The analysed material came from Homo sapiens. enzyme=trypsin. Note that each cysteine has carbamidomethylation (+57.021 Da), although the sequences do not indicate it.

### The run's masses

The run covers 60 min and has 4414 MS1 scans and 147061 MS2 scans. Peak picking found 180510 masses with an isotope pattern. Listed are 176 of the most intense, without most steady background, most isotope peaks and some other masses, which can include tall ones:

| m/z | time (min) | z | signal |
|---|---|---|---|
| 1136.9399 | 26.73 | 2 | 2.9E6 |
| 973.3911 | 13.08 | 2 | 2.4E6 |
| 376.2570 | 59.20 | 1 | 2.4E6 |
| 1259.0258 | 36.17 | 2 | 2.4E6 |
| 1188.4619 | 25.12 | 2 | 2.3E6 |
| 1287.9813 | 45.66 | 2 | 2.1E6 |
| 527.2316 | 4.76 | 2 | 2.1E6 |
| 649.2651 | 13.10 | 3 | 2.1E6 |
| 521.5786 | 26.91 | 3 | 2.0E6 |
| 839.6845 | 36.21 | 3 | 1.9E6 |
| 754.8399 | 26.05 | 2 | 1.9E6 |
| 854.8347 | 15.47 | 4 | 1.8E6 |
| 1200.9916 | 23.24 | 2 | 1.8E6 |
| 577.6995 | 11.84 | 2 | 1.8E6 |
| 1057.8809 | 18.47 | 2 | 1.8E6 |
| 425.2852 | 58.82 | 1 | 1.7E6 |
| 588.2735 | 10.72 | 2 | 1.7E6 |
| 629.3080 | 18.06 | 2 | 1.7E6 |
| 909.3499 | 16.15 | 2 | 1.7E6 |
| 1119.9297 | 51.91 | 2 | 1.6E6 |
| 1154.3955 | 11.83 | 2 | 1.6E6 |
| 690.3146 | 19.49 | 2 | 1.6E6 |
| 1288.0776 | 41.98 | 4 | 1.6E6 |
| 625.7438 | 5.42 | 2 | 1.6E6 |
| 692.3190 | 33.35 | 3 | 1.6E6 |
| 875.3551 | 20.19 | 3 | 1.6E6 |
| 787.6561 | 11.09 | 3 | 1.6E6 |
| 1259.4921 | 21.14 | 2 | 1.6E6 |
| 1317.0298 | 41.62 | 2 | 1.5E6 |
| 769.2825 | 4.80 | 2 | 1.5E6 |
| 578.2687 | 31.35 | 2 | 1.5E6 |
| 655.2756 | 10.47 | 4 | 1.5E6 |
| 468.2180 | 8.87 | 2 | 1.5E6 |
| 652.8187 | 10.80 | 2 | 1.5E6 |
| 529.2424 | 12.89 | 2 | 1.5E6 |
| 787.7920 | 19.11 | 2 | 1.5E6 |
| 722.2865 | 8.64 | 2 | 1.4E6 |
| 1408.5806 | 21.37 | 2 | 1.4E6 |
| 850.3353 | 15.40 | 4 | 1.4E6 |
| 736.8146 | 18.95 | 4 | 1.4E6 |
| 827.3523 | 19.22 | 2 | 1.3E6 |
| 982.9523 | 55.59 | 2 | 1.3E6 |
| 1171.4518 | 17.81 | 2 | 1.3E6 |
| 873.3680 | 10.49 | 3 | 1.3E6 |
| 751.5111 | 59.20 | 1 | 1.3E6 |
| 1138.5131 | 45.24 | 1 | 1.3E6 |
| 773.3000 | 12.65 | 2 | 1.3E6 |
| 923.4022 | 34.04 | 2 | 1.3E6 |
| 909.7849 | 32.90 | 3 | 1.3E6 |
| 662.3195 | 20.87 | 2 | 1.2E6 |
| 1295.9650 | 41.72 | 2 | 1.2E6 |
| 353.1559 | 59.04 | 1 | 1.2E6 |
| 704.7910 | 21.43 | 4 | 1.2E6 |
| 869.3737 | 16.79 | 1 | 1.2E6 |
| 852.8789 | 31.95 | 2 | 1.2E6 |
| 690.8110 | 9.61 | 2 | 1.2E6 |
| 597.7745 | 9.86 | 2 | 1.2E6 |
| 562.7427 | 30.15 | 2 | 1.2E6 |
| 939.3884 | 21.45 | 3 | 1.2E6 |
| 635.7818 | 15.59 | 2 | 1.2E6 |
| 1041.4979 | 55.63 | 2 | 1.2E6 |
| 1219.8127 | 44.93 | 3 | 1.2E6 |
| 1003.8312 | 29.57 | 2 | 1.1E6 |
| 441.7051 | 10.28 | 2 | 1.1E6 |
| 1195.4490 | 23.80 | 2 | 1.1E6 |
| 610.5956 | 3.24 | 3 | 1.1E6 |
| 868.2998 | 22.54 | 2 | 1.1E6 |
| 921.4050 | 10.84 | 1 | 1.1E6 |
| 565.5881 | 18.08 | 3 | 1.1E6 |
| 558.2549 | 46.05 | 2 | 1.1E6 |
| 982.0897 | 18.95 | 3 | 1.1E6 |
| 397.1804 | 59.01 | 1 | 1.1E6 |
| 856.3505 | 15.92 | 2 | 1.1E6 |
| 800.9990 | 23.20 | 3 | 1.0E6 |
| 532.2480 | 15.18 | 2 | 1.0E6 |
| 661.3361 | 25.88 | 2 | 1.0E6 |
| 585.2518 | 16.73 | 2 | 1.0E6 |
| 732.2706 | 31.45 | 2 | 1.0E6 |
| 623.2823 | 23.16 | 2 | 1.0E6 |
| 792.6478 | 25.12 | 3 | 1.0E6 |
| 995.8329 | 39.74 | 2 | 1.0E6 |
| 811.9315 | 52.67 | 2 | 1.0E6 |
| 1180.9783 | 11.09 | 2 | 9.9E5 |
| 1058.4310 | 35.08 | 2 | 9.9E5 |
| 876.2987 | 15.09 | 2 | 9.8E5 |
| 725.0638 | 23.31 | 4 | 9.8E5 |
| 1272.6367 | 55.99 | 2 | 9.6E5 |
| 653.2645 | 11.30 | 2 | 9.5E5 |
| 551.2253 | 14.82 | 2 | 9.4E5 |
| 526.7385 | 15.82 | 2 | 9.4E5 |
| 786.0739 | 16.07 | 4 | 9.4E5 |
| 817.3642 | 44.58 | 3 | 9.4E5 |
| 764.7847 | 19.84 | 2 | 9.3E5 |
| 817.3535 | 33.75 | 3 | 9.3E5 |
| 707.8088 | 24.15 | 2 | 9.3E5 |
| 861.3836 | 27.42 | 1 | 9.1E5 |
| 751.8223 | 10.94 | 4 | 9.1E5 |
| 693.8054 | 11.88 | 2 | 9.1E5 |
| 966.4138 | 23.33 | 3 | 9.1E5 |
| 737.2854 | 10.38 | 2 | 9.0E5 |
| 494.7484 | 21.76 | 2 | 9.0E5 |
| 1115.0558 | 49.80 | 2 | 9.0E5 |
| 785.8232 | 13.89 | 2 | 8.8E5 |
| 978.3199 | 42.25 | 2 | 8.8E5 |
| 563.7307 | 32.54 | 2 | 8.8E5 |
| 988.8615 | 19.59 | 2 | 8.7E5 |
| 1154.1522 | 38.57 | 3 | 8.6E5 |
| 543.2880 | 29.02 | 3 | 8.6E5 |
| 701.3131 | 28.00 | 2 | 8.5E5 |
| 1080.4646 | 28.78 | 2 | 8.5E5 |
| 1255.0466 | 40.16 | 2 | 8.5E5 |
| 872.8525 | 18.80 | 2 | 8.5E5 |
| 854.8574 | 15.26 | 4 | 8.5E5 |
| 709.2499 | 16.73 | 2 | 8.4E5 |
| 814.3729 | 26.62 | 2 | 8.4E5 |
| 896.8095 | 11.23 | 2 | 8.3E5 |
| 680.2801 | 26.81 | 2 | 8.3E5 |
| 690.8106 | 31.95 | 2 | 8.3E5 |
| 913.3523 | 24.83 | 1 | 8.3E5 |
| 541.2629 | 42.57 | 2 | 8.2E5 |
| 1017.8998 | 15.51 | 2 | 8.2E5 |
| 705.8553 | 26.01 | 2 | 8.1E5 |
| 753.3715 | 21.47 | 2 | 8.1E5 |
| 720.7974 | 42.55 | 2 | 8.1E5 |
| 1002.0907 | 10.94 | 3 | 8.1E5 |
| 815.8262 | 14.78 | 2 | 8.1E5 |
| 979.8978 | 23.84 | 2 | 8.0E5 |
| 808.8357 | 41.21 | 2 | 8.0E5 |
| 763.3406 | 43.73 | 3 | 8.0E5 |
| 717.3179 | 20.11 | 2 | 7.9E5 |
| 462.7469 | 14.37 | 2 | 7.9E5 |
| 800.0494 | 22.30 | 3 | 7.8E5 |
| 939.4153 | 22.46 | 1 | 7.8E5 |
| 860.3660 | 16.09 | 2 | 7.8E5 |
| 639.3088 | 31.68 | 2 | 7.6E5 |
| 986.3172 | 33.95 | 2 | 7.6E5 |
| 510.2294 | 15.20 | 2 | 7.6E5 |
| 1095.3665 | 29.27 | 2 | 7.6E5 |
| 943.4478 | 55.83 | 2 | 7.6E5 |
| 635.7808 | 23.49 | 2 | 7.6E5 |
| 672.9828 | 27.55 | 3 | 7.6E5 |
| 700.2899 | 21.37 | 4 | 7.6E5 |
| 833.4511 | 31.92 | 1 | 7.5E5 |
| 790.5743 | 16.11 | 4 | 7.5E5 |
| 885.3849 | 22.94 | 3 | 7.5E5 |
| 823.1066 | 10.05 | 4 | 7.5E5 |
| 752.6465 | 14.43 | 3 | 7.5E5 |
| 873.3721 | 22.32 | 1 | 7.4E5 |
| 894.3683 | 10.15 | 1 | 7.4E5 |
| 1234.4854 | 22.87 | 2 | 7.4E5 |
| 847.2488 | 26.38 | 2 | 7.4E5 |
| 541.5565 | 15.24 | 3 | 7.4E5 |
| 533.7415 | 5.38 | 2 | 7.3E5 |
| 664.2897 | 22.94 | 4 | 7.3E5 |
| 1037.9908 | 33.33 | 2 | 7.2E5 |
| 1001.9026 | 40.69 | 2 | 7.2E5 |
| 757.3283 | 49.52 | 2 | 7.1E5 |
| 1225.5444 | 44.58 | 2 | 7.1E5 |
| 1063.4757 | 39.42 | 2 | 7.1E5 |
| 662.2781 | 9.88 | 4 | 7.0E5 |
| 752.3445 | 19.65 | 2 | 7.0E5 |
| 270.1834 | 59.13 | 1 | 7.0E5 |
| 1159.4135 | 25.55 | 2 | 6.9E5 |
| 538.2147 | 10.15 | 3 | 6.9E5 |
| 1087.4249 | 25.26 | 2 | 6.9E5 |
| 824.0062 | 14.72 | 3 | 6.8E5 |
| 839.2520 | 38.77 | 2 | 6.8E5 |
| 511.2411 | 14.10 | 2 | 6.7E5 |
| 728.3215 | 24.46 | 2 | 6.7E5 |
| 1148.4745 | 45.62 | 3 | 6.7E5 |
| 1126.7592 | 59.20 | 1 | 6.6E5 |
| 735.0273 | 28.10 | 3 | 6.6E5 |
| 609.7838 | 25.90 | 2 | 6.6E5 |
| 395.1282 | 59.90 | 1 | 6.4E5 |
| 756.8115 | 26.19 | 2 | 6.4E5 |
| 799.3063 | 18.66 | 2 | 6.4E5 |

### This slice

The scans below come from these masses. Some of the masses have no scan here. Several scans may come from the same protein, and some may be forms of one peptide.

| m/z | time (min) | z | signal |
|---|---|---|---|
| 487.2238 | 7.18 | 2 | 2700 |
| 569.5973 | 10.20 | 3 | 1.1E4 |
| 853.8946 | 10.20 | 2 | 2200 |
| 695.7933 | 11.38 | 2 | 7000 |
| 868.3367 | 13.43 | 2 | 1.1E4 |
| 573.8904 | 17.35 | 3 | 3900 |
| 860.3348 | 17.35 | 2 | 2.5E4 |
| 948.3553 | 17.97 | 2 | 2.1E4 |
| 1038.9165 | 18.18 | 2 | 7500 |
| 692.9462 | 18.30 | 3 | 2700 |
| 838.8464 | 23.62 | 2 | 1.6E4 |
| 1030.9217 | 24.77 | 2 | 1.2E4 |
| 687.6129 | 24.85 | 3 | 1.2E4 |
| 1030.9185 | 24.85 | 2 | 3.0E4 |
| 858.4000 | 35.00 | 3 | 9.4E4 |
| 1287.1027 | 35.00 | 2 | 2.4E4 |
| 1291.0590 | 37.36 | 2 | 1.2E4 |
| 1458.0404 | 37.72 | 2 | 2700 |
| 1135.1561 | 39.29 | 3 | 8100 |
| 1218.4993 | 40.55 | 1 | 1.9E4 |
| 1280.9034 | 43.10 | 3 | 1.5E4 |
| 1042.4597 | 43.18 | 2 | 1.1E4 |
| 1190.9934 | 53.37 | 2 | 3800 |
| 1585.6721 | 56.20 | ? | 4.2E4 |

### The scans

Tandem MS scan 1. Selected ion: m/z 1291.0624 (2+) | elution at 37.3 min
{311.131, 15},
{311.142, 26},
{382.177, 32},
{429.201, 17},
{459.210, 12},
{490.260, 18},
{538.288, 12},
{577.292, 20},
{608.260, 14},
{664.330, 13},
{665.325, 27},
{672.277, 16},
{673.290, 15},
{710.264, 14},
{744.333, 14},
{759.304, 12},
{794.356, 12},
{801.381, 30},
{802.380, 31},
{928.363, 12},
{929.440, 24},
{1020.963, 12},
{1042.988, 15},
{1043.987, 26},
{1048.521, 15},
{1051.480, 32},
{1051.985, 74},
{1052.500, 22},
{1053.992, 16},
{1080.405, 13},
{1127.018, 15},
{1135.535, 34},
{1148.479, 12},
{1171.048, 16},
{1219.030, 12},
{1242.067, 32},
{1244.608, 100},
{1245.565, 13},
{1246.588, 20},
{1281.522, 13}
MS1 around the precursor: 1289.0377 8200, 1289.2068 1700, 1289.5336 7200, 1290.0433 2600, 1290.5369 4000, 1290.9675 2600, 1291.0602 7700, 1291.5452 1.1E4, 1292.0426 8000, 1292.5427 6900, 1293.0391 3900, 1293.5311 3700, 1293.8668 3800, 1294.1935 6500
Suggested sequence: SGS(ph)PAPETTNESVPFAQHSSLDSR (confidence 75%); S(ph)GSPAPETTNESVPFAQHSSLDSR (confidence 20%)
Peak identities for the leading candidate:
- 490.26: y4
- 577.29: y5
- 664.33: y6
- 801.38: y7
- 929.44: y8
- 1244.61: y11
- 1051.48: y19(2+)
- 1135.54: y21(2+)
- 1219.03: y22(2+)
- 1127.02: y21-17(2+)
- 311.13: b4-98
- 608.26: b7-98
- 1053.99: b21-98(2+)
- 1242.07: precursor-98(2+)
- 672.28: internal-PETTNE
- 802.38: y7 iso1
- 1051.99: y19(2+) iso1

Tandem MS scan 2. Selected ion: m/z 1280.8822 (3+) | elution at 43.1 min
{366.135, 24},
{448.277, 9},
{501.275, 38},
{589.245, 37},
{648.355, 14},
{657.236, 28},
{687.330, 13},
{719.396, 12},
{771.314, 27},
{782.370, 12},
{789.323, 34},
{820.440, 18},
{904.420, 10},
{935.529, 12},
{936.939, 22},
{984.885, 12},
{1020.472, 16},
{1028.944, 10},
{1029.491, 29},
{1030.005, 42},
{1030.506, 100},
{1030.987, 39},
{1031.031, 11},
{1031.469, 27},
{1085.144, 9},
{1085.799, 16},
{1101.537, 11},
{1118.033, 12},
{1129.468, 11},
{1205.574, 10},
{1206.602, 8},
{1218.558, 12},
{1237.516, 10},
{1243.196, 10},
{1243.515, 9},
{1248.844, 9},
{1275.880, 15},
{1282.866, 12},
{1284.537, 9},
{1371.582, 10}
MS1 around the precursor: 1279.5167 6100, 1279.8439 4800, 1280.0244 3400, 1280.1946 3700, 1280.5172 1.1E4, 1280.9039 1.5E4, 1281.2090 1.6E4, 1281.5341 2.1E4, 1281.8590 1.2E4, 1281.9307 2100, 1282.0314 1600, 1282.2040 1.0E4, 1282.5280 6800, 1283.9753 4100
Suggested sequence: DTGSEVPSGSGHGPCT(ph)PPPAPANFEDVAPTGSGEPGATR (confidence 35%); DTGSEVPSGS(ph)GHGPCTPPPAPANFEDVAPTGSGEPGATR (confidence 10%); DTGSEVPS(ph)GSGHGPCTPPPAPANFEDVAPTGSGEPGATR (confidence 10%)
Peak identities for the leading candidate:
- 501.28: y5
- 687.33: y7
- 1029.49: y11
- 936.94: y19(2+)
- 1118.03: y23(2+)
- 589.25: b6
- 984.89: b20(2+)

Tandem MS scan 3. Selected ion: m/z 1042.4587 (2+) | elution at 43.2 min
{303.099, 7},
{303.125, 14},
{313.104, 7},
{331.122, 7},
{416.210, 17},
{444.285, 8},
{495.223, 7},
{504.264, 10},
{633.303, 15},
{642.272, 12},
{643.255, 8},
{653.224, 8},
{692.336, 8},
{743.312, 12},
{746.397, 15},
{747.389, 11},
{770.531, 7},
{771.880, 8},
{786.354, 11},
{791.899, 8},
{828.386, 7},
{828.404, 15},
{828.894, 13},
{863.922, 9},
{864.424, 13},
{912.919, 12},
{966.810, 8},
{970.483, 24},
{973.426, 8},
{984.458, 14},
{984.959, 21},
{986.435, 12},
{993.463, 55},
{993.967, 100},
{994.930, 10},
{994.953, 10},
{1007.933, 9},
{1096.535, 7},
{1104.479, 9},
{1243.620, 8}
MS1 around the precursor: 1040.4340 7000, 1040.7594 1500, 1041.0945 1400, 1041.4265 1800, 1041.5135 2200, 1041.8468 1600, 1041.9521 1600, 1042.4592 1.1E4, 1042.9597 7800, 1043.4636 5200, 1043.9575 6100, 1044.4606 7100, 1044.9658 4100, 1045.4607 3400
Suggested sequence: GSDALSET(ph)SSVSHIEDLEK (confidence 35%); GSDALSETSS(ph)VSHIEDLEK (confidence 25%); GSDALS(ph)ETSSVSHIEDLEK (confidence 15%); GSDALSETS(ph)SVSHIEDLEK (confidence 10%)
Peak identities for the leading candidate:
- 504.26: y4
- 633.30: y5
- 746.40: y6
- 970.48: y8
- 1243.62: y11
- 912.92: y16(2+)
- 331.12: b4
- 771.88: y14-98(2+)
- 828.40: y15-98(2+)
- 863.92: y16-98(2+)
- 642.27: b7-18
- 743.31: b8-98
- 993.46: precursor-98(2+)
- 864.42: y16-98(2+) iso1
- 993.97: precursor-98(2+) iso1

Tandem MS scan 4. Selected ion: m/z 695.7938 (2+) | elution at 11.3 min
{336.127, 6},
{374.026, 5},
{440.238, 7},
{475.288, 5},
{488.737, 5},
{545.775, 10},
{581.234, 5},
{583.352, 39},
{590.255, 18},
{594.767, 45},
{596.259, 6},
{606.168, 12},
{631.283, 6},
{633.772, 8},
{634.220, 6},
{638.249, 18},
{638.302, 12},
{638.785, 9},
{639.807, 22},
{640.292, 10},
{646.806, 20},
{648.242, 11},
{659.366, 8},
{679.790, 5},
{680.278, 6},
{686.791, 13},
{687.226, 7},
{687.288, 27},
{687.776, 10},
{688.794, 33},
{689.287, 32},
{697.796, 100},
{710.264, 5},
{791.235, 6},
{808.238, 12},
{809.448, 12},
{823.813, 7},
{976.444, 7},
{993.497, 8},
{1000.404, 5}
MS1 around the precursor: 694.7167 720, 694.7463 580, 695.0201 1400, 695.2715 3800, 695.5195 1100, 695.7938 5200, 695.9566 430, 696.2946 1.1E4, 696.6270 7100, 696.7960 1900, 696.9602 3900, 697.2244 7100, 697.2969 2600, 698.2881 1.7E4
Suggested sequence: DSPDS(ph)PEPPNKK (confidence 90%)
Peak identities:
- 583.35: y5
- 809.45: y7
- 976.44: y8
- 594.77: y10(2+)
- 808.24: b7
- 993.50: y9-98
- 545.78: y10-98(2+)
- 710.26: b7-98
- 646.81: precursor-98(2+)
- 686.79: precursor-18(2+)
- 687.29: precursor-17(2+)

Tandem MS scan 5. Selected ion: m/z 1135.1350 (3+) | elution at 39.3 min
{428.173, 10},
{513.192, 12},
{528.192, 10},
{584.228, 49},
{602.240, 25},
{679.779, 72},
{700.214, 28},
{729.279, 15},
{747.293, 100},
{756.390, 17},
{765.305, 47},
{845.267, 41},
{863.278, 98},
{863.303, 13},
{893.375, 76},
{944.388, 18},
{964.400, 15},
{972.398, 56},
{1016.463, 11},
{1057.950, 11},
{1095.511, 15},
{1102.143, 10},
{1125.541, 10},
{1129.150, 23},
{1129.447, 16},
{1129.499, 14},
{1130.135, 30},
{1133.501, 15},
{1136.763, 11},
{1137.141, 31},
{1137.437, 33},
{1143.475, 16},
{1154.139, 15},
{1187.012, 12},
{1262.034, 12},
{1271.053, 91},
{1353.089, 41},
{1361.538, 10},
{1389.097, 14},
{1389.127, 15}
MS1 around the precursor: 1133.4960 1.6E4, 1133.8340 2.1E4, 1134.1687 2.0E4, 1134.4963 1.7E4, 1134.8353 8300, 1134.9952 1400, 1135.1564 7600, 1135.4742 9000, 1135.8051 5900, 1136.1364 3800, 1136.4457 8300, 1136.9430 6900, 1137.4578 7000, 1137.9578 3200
Suggested sequence: S(ph)SSDTAAYPAGTTAVGTPGN(deam)GTPCSQDTSFSSSR (confidence 55%)
Peak identities:
- 679.78: y12(2+)
- 893.38: y17(2+)
- 972.40: y19(2+)
- 1187.01: y24(2+)
- 1271.05: y26(2+)
- 700.21: b7
- 863.28: b8
- 1361.54: b14
- 1262.03: y26-18(2+)
- 602.24: b7-98
- 765.31: b8-98
- 845.27: b8-18
- 1129.45: precursor-17(3+)
- 428.17: internal-PGN(deam)GT

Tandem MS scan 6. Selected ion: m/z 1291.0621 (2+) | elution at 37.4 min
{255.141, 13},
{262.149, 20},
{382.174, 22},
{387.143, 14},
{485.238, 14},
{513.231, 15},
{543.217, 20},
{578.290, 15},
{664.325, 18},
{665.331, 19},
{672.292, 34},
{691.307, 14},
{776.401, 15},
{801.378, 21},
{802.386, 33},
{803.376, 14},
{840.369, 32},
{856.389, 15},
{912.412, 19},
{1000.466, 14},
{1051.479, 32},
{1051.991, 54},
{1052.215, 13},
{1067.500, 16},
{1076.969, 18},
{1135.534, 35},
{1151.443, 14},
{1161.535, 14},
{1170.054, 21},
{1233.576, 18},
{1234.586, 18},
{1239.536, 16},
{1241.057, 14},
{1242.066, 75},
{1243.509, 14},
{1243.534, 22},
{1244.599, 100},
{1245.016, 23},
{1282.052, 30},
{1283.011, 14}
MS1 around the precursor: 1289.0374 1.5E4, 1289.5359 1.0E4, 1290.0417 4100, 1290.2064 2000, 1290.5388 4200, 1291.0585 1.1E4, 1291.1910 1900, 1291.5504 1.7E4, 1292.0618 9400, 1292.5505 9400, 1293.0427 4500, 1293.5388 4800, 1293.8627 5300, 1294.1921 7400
Suggested sequence: SGS(ph)PAPETTNESVPFAQHSSLDSR (confidence 60%); S(ph)GSPAPETTNESVPFAQHSSLDSR (confidence 25%)
Peak identities for the leading candidate:
- 262.15: y2
- 664.33: y6
- 801.38: y7
- 1000.47: y9
- 1244.60: y11
- 1051.48: y19(2+)
- 1135.53: y21(2+)
- 1151.44: b11
- 912.41: y8-17
- 1170.05: y22-98(2+)
- 382.17: b5-98
- 1239.54: b13-98
- 1242.07: precursor-98(2+)
- 1282.05: precursor-18(2+)

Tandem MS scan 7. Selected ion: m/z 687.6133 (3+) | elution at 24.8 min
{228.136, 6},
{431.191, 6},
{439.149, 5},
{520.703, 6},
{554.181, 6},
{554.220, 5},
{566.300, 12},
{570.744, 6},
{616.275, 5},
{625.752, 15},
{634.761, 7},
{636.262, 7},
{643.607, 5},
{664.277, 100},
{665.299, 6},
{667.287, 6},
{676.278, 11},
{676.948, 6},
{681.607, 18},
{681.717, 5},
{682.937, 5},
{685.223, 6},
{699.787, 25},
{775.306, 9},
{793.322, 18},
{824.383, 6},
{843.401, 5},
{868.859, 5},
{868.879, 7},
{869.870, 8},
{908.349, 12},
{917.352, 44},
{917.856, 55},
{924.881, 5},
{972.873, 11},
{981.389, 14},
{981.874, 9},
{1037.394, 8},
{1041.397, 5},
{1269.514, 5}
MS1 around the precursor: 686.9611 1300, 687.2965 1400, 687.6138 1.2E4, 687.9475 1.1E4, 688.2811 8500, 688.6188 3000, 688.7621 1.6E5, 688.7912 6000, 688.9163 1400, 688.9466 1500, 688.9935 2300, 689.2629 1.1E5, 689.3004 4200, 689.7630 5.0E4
Suggested sequence: VQNLMHGDEDEEPQS(ph)PR (confidence 90%)
Peak identities:
- 664.28: y5
- 793.32: y6
- 1037.39: y8
- 917.35: y15(2+)
- 981.39: y16(2+)
- 228.14: b2
- 634.76: b11(2+)
- 566.30: y5-98
- 775.31: y6-18
- 824.38: y7-98
- 908.35: y15-18(2+)
- 972.87: y16-17(2+)
- 625.75: b11-18(2+)
- 681.61: precursor-18(3+)
- 917.86: y15(2+) iso1

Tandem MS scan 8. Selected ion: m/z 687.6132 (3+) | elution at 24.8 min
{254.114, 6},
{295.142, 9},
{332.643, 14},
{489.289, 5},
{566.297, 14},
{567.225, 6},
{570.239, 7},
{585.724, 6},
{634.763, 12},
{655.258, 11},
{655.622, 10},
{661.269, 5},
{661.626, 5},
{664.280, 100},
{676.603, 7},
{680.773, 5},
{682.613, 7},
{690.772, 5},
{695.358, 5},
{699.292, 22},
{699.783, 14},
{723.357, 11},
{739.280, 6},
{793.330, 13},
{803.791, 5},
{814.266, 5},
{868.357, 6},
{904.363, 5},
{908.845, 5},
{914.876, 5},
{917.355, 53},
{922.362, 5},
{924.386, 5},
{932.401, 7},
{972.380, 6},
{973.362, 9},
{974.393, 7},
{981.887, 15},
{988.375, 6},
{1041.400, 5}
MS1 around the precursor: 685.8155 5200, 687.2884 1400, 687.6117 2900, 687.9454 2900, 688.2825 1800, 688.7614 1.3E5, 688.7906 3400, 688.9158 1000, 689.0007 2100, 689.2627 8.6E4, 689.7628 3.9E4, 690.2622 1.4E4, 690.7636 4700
Same precursor as scan 7 and at about the same time. Shared peaks include that scan's b11(2+), y5 and y15(2+).
Suggested sequence: VQNLMHGDEDEEPQS(ph)PR (confidence 99%)
Peak identities:
- 567.23: y4
- 664.28: y5
- 332.64: y5(2+)
- 922.36: y7
- 803.79: y13(2+)
- 917.36: y15(2+)
- 723.36: b6
- 570.24: b10(2+)
- 634.76: b11(2+)
- 566.30: y5-98
- 908.85: y15-17(2+)
- 932.40: y16-98(2+)
- 972.38: y16-18(2+)
- 690.77: b12-17(2+)
- 695.36: a6

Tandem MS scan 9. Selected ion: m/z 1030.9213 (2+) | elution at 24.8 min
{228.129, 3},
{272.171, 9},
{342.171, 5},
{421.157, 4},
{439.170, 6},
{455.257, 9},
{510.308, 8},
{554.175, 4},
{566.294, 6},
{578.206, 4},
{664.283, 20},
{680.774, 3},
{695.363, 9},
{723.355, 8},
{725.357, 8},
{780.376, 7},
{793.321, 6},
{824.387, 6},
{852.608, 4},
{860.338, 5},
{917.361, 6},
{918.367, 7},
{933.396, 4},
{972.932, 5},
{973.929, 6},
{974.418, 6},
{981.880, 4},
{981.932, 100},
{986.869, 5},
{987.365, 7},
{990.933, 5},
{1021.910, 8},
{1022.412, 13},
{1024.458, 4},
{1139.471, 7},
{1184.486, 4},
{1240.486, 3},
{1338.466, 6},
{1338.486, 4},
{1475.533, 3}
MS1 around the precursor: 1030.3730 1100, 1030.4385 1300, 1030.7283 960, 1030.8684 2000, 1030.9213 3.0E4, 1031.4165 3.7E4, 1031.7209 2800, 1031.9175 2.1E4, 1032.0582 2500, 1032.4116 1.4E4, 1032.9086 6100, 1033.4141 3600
The same neutral mass as scan 7, at another charge and at about the same time. Recurring here: that scan's y5, y6 and y15(2+).
Suggested sequence: VQNLMHGDEDEEPQS(ph)PR (confidence 99%)
Peak identities:
- 272.17: y2
- 439.17: y3
- 664.28: y5
- 793.32: y6
- 1338.49: y11
- 1475.53: y12
- 860.34: y14(2+)
- 917.36: y15(2+)
- 342.17: b3
- 455.26: b4
- 723.36: b6
- 780.38: b7
- 1024.46: b9
- 1139.47: b10
- 421.16: y3-18
- 566.29: y5-98
- 824.39: y7-98
- 1240.49: y11-98
- 695.36: a6
- 981.93: precursor-98(2+)
- 1021.91: precursor-18(2+)
- 1022.41: precursor-17(2+)

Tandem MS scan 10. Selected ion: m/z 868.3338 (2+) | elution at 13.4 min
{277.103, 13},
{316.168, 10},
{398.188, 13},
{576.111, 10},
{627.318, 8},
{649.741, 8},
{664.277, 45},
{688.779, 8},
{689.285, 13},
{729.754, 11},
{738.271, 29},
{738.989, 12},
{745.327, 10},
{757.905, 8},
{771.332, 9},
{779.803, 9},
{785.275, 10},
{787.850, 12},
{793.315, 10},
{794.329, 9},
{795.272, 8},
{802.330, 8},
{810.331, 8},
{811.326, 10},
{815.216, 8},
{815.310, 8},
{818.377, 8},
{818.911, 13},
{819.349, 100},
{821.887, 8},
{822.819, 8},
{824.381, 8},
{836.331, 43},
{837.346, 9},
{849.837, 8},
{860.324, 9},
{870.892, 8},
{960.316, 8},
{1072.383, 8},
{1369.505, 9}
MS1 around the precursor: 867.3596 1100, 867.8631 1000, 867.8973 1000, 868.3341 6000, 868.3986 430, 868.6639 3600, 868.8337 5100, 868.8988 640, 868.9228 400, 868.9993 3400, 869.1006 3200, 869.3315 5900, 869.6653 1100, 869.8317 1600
Against scan 9, the neutral mass is about 325.17 Da lighter. Shared peaks include that scan's y5 and y6. Moved by the same mass: that scan's b6 to 398.19 (b3 here).
Suggested sequence: LM(ox)HGDEDEEPQS(ph)PR (confidence 85%)
Peak identities:
- 664.28: y5
- 793.32: y6
- 738.27: y12(2+)
- 398.19: b3
- 1072.38: b9
- 824.38: y7-98
- 689.29: y12-98(2+)
- 729.75: y12-17(2+)
- 819.35: precursor-98(2+)
- 836.33: precursor-64(2+)

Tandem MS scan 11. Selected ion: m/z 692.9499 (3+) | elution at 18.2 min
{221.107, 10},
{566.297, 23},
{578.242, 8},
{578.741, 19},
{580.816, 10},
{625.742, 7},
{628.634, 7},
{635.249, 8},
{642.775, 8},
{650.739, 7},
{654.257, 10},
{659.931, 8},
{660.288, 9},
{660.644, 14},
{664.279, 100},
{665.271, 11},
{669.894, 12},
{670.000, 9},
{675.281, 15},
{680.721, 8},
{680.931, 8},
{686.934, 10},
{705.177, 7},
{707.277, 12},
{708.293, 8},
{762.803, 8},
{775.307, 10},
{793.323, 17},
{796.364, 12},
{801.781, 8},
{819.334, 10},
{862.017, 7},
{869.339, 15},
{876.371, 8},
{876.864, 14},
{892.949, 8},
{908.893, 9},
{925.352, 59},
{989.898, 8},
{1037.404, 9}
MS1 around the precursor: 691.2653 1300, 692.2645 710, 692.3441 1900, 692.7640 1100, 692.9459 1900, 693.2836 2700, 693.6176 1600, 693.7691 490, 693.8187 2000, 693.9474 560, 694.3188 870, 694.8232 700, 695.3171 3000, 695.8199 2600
Relative to scan 9, this peptide measures about 16.00 Da heavier. Shared peaks include that scan's y5 and y6. Moved by the same mass, divided by the ion's charge: scan 9's b7 to 796.36, y15(2+) to 925.35.
Suggested sequence: VQNLM(ox)HGDEDEEPQS(ph)PR (confidence 99%)
Peak identities:
- 664.28: y5
- 793.32: y6
- 1037.40: y8
- 925.35: y15(2+)
- 796.36: b7
- 578.24: b10(2+)
- 707.28: b12(2+)
- 566.30: y5-98
- 775.31: y6-18
- 762.80: y13-98(2+)
- 819.33: y14-98(2+)
- 876.37: y15-98(2+)
- 660.29: precursor-98(3+)
- 686.93: precursor-18(3+)

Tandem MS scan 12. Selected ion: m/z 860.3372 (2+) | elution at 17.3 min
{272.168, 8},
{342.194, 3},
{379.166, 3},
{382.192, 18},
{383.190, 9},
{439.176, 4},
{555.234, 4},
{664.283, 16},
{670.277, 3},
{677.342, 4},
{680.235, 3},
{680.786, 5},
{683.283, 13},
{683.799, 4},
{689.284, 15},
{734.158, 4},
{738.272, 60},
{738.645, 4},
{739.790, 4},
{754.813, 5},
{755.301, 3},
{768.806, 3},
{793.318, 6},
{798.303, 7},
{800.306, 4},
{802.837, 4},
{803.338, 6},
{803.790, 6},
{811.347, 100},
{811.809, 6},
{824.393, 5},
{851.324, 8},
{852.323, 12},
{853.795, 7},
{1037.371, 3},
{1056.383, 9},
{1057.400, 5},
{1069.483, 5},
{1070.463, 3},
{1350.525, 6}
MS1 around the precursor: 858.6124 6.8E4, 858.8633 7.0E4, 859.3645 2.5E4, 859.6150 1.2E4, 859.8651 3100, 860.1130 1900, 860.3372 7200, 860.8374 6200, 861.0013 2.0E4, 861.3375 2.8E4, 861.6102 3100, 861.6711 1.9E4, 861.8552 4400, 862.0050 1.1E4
Against scan 10, the neutral mass is about 15.99 Da lighter. Shared peaks include that scan's y5, y6 and y12(2+). Shifted by that mass: scan 10's b3 to 382.19, b9 to 1056.38.
Suggested sequence: LMHGDEDEEPQS(ph)PR (confidence 99%)
Peak identities:
- 272.17: y2
- 439.18: y3
- 664.28: y5
- 793.32: y6
- 1037.37: y8
- 738.27: y12(2+)
- 803.79: y13(2+)
- 382.19: b3
- 683.28: b6
- 798.30: b7
- 1056.38: b9
- 824.39: y7-98
- 689.28: y12-98(2+)
- 754.81: y13-98(2+)
- 1350.53: b12-98
- 811.35: precursor-98(2+)
- 851.32: precursor-18(2+)

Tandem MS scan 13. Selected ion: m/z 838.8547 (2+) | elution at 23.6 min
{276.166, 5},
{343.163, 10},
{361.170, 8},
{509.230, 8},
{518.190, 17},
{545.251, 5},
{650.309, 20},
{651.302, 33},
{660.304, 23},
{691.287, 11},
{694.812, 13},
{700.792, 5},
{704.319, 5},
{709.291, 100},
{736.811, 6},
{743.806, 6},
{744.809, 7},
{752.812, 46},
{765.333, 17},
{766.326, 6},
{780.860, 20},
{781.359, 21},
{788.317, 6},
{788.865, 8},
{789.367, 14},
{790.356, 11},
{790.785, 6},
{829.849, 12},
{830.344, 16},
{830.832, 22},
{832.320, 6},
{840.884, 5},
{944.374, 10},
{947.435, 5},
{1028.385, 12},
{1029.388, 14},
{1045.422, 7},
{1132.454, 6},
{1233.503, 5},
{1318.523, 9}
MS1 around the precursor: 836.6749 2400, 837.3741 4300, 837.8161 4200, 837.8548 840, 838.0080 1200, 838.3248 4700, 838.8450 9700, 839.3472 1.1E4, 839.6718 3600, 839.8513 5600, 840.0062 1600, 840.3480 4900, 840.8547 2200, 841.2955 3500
Suggested sequence: TASPSTSS(ph)IDSATDTR (confidence 95%)
Peak identities:
- 276.17: y2
- 650.31: y6
- 765.33: y7
- 1045.42: y9
- 1132.45: y10
- 1233.50: y11
- 709.29: y13(2+)
- 752.81: y14(2+)
- 788.32: y15(2+)
- 545.25: b6
- 947.44: y9-98
- 1028.39: y9-17
- 660.30: y13-98(2+)
- 700.79: y13-17(2+)
- 743.81: y14-18(2+)
- 829.85: precursor-18(2+)
- 830.34: precursor-17(2+)
- 343.16: internal-ASPS
- 1029.39: y9-17 iso1

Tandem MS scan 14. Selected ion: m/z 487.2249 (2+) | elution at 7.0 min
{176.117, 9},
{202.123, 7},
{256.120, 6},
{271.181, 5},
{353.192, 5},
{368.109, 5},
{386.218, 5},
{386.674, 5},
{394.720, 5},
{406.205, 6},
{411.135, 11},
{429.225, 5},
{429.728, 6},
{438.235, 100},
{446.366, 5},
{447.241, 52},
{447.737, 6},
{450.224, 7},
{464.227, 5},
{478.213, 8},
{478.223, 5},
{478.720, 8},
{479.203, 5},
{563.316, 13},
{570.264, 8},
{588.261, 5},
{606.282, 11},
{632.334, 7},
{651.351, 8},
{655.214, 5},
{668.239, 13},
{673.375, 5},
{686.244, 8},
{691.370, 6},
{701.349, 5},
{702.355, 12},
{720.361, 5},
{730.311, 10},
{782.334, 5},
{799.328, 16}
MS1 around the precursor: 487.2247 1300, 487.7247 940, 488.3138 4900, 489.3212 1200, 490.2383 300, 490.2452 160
Suggested sequence: SRS(ph)TSSLR (confidence 95%)
Peak identities:
- 563.32: y5
- 730.31: y6
- 411.14: b3
- 686.24: b6
- 799.33: b7
- 632.33: y6-98
- 394.72: y7-98(2+)
- 668.24: b6-18
- 701.35: b7-98
- 438.24: precursor-98(2+)
- 478.22: precursor-18(2+)

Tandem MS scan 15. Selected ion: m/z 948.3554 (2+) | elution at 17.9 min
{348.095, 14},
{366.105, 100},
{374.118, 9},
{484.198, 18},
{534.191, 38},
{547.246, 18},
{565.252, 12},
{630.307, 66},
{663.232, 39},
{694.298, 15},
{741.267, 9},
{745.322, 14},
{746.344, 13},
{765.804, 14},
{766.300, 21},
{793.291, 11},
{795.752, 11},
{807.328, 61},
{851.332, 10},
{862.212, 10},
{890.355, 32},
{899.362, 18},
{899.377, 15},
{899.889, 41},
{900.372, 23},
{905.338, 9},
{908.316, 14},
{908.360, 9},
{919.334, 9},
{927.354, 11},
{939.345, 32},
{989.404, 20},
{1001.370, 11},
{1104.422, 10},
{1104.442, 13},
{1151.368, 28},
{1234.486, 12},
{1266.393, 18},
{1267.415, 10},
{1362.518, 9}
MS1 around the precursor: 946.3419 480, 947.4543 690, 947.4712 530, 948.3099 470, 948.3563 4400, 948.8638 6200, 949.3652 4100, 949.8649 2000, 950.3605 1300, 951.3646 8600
Suggested sequence: PST(ph)PAEEDEDDPEQEK (confidence 75%); PS(ph)TPAEEDEDDPEQEK (confidence 10%)
Peak identities for the leading candidate:
- 630.31: y5
- 745.32: y6
- 989.40: y8
- 1104.44: y9
- 1362.52: y11
- 765.80: y13(2+)
- 366.11: b3
- 534.19: b5
- 663.23: b6
- 1151.37: b10
- 1266.39: b11
- 807.33: y14-98(2+)
- 348.10: b3-18
- 565.25: b6-98
- 694.30: b7-98
- 899.36: precursor-98(2+)
- 939.35: precursor-18(2+)
- 374.12: internal-EED
- 484.20: internal-PEQE
- 766.30: y13(2+) iso1

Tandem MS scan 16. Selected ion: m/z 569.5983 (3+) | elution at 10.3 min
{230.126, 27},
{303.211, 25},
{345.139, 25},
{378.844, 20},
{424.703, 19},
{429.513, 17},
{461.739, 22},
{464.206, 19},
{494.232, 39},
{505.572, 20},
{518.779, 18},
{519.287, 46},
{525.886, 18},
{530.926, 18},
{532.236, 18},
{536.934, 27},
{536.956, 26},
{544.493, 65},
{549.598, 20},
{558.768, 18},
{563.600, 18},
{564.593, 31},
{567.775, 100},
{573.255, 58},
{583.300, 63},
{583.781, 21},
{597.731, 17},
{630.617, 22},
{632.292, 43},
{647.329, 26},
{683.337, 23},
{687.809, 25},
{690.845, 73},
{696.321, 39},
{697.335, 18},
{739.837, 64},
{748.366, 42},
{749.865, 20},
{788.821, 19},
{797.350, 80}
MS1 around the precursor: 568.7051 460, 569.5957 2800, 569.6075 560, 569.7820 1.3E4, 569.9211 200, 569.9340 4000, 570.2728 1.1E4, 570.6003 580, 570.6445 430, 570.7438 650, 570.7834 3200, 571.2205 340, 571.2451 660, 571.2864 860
Suggested sequence: LDSQEPGRQT(ph)PDRK (confidence 99%)
Peak identities:
- 303.21: y2
- 696.32: y5
- 567.78: y9(2+)
- 632.29: y10(2+)
- 739.84: y12(2+)
- 797.35: y13(2+)
- 573.26: b5
- 518.78: y9-98(2+)
- 558.77: y9-18(2+)
- 583.30: y10-98(2+)
- 647.33: y11-98(2+)
- 687.81: y11-17(2+)
- 690.85: y12-98(2+)
- 748.37: y13-98(2+)
- 536.93: precursor-98(3+)
- 563.60: precursor-18(3+)
- 345.14: internal-SQE

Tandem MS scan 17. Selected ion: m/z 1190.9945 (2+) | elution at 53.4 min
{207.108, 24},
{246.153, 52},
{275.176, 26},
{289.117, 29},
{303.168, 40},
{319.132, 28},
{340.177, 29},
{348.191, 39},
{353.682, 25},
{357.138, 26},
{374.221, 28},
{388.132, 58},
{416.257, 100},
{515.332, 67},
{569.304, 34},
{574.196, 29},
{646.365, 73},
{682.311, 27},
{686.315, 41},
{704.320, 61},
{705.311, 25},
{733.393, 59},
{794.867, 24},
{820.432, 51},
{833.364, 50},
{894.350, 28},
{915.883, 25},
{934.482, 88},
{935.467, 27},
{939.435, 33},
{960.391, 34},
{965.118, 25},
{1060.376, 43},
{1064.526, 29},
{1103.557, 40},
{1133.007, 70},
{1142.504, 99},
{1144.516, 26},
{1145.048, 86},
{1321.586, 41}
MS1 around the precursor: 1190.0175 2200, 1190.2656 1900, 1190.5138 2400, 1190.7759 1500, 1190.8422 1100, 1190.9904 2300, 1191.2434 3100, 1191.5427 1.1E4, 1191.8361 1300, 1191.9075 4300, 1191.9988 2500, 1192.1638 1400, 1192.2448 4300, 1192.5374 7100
Suggested sequence: SFLASDT(ph)EEEEENSSMVLGAR (confidence 60%); SFLAS(ph)DTEEEEENSSMVLGAR (confidence 40%)
Peak identities for the leading candidate:
- 246.15: y2
- 416.26: y4
- 515.33: y5
- 646.37: y6
- 733.39: y7
- 820.43: y8
- 934.48: y9
- 1321.59: y12
- 348.19: b3
- 1060.38: b9
- 704.32: b7-98
- 833.36: b8-98
- 207.11: a2
- 388.13: internal-EEE

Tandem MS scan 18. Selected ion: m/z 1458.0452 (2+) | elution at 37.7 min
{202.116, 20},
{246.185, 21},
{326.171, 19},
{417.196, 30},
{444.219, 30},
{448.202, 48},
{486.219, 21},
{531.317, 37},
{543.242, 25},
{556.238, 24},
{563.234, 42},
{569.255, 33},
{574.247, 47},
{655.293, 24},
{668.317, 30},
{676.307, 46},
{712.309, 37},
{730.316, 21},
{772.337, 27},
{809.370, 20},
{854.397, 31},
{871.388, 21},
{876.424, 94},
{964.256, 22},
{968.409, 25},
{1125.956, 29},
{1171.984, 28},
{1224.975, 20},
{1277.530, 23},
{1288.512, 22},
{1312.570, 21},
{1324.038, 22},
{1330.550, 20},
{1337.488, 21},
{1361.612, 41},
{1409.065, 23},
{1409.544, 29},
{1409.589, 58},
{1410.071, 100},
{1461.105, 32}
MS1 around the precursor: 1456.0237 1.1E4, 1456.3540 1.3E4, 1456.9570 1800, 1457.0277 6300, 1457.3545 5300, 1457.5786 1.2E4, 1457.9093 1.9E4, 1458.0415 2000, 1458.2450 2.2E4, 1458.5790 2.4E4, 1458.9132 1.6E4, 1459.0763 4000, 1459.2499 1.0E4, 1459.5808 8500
Suggested sequence: GDAPDLVDDGEDES(ph)AEHDEYIDGDEK (confidence 60%)
Peak identities:
- 448.20: y4
- 563.23: y5
- 676.31: y6
- 968.41: y8
- 569.26: b6
- 668.32: b7
- 1409.07: precursor-98(2+)

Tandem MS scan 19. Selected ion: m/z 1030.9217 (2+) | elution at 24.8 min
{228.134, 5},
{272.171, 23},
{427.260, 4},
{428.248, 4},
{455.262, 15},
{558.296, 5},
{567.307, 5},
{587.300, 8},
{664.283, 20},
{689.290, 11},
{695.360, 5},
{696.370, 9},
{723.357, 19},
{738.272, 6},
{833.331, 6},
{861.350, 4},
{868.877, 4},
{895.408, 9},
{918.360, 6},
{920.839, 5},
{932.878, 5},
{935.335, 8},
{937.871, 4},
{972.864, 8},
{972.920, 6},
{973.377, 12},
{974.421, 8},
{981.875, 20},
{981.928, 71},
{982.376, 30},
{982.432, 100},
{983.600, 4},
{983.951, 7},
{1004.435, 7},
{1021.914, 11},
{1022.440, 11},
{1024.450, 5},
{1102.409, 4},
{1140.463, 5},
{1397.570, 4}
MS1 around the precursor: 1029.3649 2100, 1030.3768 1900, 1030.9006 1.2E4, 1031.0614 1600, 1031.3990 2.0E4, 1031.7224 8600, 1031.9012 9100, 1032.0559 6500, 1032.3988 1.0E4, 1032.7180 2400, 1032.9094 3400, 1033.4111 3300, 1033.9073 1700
The same precursor as scan 9 and at about the same time. Shared peaks include scan 9's b4, b6, b9, y2 and y5.
Suggested sequence: VQNLMHGDEDEEPQS(ph)PR (confidence 99%)
Peak identities:
- 272.17: y2
- 664.28: y5
- 738.27: y12(2+)
- 228.13: b2
- 455.26: b4
- 723.36: b6
- 895.41: b8
- 1024.45: b9
- 1397.57: b12
- 695.36: y6-98
- 689.29: y12-98(2+)
- 972.86: y16-17(2+)
- 935.34: b16-17(2+)
- 981.93: precursor-98(2+)
- 1021.91: precursor-18(2+)
- 982.43: precursor-98(2+) iso1

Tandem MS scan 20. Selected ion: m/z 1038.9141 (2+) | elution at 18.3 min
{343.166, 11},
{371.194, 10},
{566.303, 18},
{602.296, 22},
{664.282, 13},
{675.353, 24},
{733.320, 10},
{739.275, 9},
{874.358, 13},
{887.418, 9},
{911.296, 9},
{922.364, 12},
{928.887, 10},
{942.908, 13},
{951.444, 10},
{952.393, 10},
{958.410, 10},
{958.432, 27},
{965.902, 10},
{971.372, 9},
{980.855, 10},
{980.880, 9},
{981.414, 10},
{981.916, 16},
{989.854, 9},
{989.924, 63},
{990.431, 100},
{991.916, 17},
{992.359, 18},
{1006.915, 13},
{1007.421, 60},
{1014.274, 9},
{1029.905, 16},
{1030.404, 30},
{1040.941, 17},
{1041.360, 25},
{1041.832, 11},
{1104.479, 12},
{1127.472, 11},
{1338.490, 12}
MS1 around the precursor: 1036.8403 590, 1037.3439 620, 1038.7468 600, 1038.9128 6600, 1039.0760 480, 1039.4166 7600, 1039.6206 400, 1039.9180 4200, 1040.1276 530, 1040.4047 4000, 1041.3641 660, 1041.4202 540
Suggested sequence: VQNLM(ox)HGDEDEEPQS(ph)PR (confidence 65%)
Peak identities:
- 664.28: y5
- 922.36: y7
- 1338.49: y11
- 602.30: b5
- 566.30: y5-98
- 980.88: y16-17(2+)
- 675.35: b6-64
- 989.92: precursor-98(2+)
- 1006.92: precursor-64(2+)
- 1029.91: precursor-18(2+)
- 1030.40: precursor-17(2+)
- 990.43: precursor-98(2+) iso1

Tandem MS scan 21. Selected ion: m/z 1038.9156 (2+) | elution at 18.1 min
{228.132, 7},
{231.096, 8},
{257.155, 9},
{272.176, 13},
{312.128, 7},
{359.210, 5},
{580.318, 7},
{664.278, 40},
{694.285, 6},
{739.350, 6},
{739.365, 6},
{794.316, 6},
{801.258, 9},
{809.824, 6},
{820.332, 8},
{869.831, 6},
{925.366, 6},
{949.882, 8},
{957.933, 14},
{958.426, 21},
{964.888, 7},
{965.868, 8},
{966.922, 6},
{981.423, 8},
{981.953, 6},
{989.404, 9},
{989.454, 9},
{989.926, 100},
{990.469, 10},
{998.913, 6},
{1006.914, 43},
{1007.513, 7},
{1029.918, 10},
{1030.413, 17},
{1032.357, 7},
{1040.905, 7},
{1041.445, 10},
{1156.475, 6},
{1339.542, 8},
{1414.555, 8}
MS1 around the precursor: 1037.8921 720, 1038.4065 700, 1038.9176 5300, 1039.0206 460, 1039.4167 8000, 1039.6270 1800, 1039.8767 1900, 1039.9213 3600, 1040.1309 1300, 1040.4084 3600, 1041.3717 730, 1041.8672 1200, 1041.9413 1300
Suggested sequence: no confident match

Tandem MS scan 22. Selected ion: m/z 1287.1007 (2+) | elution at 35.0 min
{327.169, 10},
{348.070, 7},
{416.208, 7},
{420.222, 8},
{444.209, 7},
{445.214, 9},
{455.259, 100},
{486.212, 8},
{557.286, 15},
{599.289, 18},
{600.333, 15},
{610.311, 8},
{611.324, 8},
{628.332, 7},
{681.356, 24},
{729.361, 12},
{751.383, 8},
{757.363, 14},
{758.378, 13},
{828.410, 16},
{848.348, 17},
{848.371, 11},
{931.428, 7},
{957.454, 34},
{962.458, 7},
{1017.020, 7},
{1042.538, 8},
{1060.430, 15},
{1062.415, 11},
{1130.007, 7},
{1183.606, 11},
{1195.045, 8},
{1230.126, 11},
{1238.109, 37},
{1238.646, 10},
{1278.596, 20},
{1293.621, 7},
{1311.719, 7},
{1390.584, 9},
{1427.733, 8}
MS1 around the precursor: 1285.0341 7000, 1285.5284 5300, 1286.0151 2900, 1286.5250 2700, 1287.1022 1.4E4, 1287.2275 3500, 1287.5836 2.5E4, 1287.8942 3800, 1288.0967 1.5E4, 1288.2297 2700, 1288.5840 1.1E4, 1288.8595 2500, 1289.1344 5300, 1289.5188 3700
Suggested sequence: GKEELAEAEIIKDSPDS(ph)PEPPNK (confidence 98%)
Peak identities:
- 455.26: y4
- 681.36: y6
- 848.35: y7
- 1060.43: y9
- 1390.58: y12
- 1130.01: y20(2+)
- 444.21: b4
- 557.29: b5
- 628.33: b6
- 757.36: b7
- 828.41: b8
- 957.45: b9
- 1183.61: b11
- 1311.72: b12
- 962.46: y9-98
- 610.31: b6-18
- 600.33: a6
- 1238.11: precursor-98(2+)
- 1278.60: precursor-17(2+)

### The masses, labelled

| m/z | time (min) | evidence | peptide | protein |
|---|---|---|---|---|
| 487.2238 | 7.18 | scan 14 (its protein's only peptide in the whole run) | SRS(ph)TSSLR | PDE4D (rests on one peptide) |
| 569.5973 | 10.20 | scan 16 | LDSQEPGRQT(ph)PDRK | CXorf38 |
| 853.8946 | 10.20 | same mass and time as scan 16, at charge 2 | LDSQEPGRQT(ph)PDRK | CXorf38 |
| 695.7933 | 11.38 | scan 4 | DSPDS(ph)PEPPNKK | INTS13 |
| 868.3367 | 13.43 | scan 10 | LM(ox)HGDEDEEPQS(ph)PR | PDXDC1 (or a close relative) |
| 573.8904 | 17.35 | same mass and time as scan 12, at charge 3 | LMHGDEDEEPQS(ph)PR | PDXDC1 (or a close relative) |
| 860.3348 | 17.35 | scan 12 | LMHGDEDEEPQS(ph)PR | PDXDC1 (or a close relative) |
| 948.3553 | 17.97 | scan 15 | PST(ph)PAEEDEDDPEQEK (site uncertain) | SETD1A |
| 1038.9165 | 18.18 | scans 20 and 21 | VQNLM(ox)HGDEDEEPQS(ph)PR (uncertain) | PDXDC1 (or a close relative), if the peptide is right |
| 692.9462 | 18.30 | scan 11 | VQNLM(ox)HGDEDEEPQS(ph)PR | PDXDC1 (or a close relative) |
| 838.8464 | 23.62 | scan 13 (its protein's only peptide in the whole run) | TASPSTSS(ph)IDSATDTR | ACAP3 (rests on one peptide) |
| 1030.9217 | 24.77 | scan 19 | VQNLMHGDEDEEPQS(ph)PR | PDXDC1 (or a close relative) |
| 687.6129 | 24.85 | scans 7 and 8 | VQNLMHGDEDEEPQS(ph)PR | PDXDC1 (or a close relative) |
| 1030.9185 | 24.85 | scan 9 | VQNLMHGDEDEEPQS(ph)PR | PDXDC1 (or a close relative) |
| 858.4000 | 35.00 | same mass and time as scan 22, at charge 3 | GKEELAEAEIIKDSPDS(ph)PEPPNK | INTS13 |
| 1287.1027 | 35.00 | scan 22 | GKEELAEAEIIKDSPDS(ph)PEPPNK | INTS13 |
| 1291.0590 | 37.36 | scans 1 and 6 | SGS(ph)PAPETTNESVPFAQHSSLDSR (site uncertain) | SETD1A |
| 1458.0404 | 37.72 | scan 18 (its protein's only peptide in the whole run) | GDAPDLVDDGEDES(ph)AEHDEYIDGDEK (uncertain) | CWC27, if the peptide is right (rests on one peptide) |
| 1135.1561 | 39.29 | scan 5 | S(ph)SSDTAAYPAGTTAVGTPGN(deam)GTPCSQDTSFSSSR (uncertain) | SETD1A, if the peptide is right |
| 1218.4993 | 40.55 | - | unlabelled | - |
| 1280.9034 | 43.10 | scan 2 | DTGSEVPSGSGHGPCT(ph)PPPAPANFEDVAPTGSGEPGATR (only a guess) | SETD1A, if the peptide is right |
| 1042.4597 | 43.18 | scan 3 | GSDALSET(ph)SSVSHIEDLEK (site uncertain) | PDXDC1 |
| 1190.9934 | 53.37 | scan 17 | SFLASDT(ph)EEEEENSSMVLGAR (site uncertain) | SETD1A |
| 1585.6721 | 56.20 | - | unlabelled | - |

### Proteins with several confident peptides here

- Scans 1, 6, 15 and 17: 3 peptides of Histone-lysine N-methyltransferase SETD1A (SETD1A, O15047). These scans cover residues 468-491, 504-524 and 914-929 of its 1707 residues. Scans 2 and 5 may belong here too.
- Scans 3, 7, 8, 9, 10, 11, 12 and 19: 3 peptides of Pyridoxal-dependent decarboxylase domain-containing protein 1 (PDXDC1, Q6P996). These scans cover residues 65-81 and 713-731 of its 788 residues. 2 of the peptides could also come from a close relative. Scan 20 may belong here too.
- Scans 4 and 22: 2 peptides of Integrator complex subunit 13 (INTS13, Q9NVM9). These scans cover residues 610-633 of its 706 residues.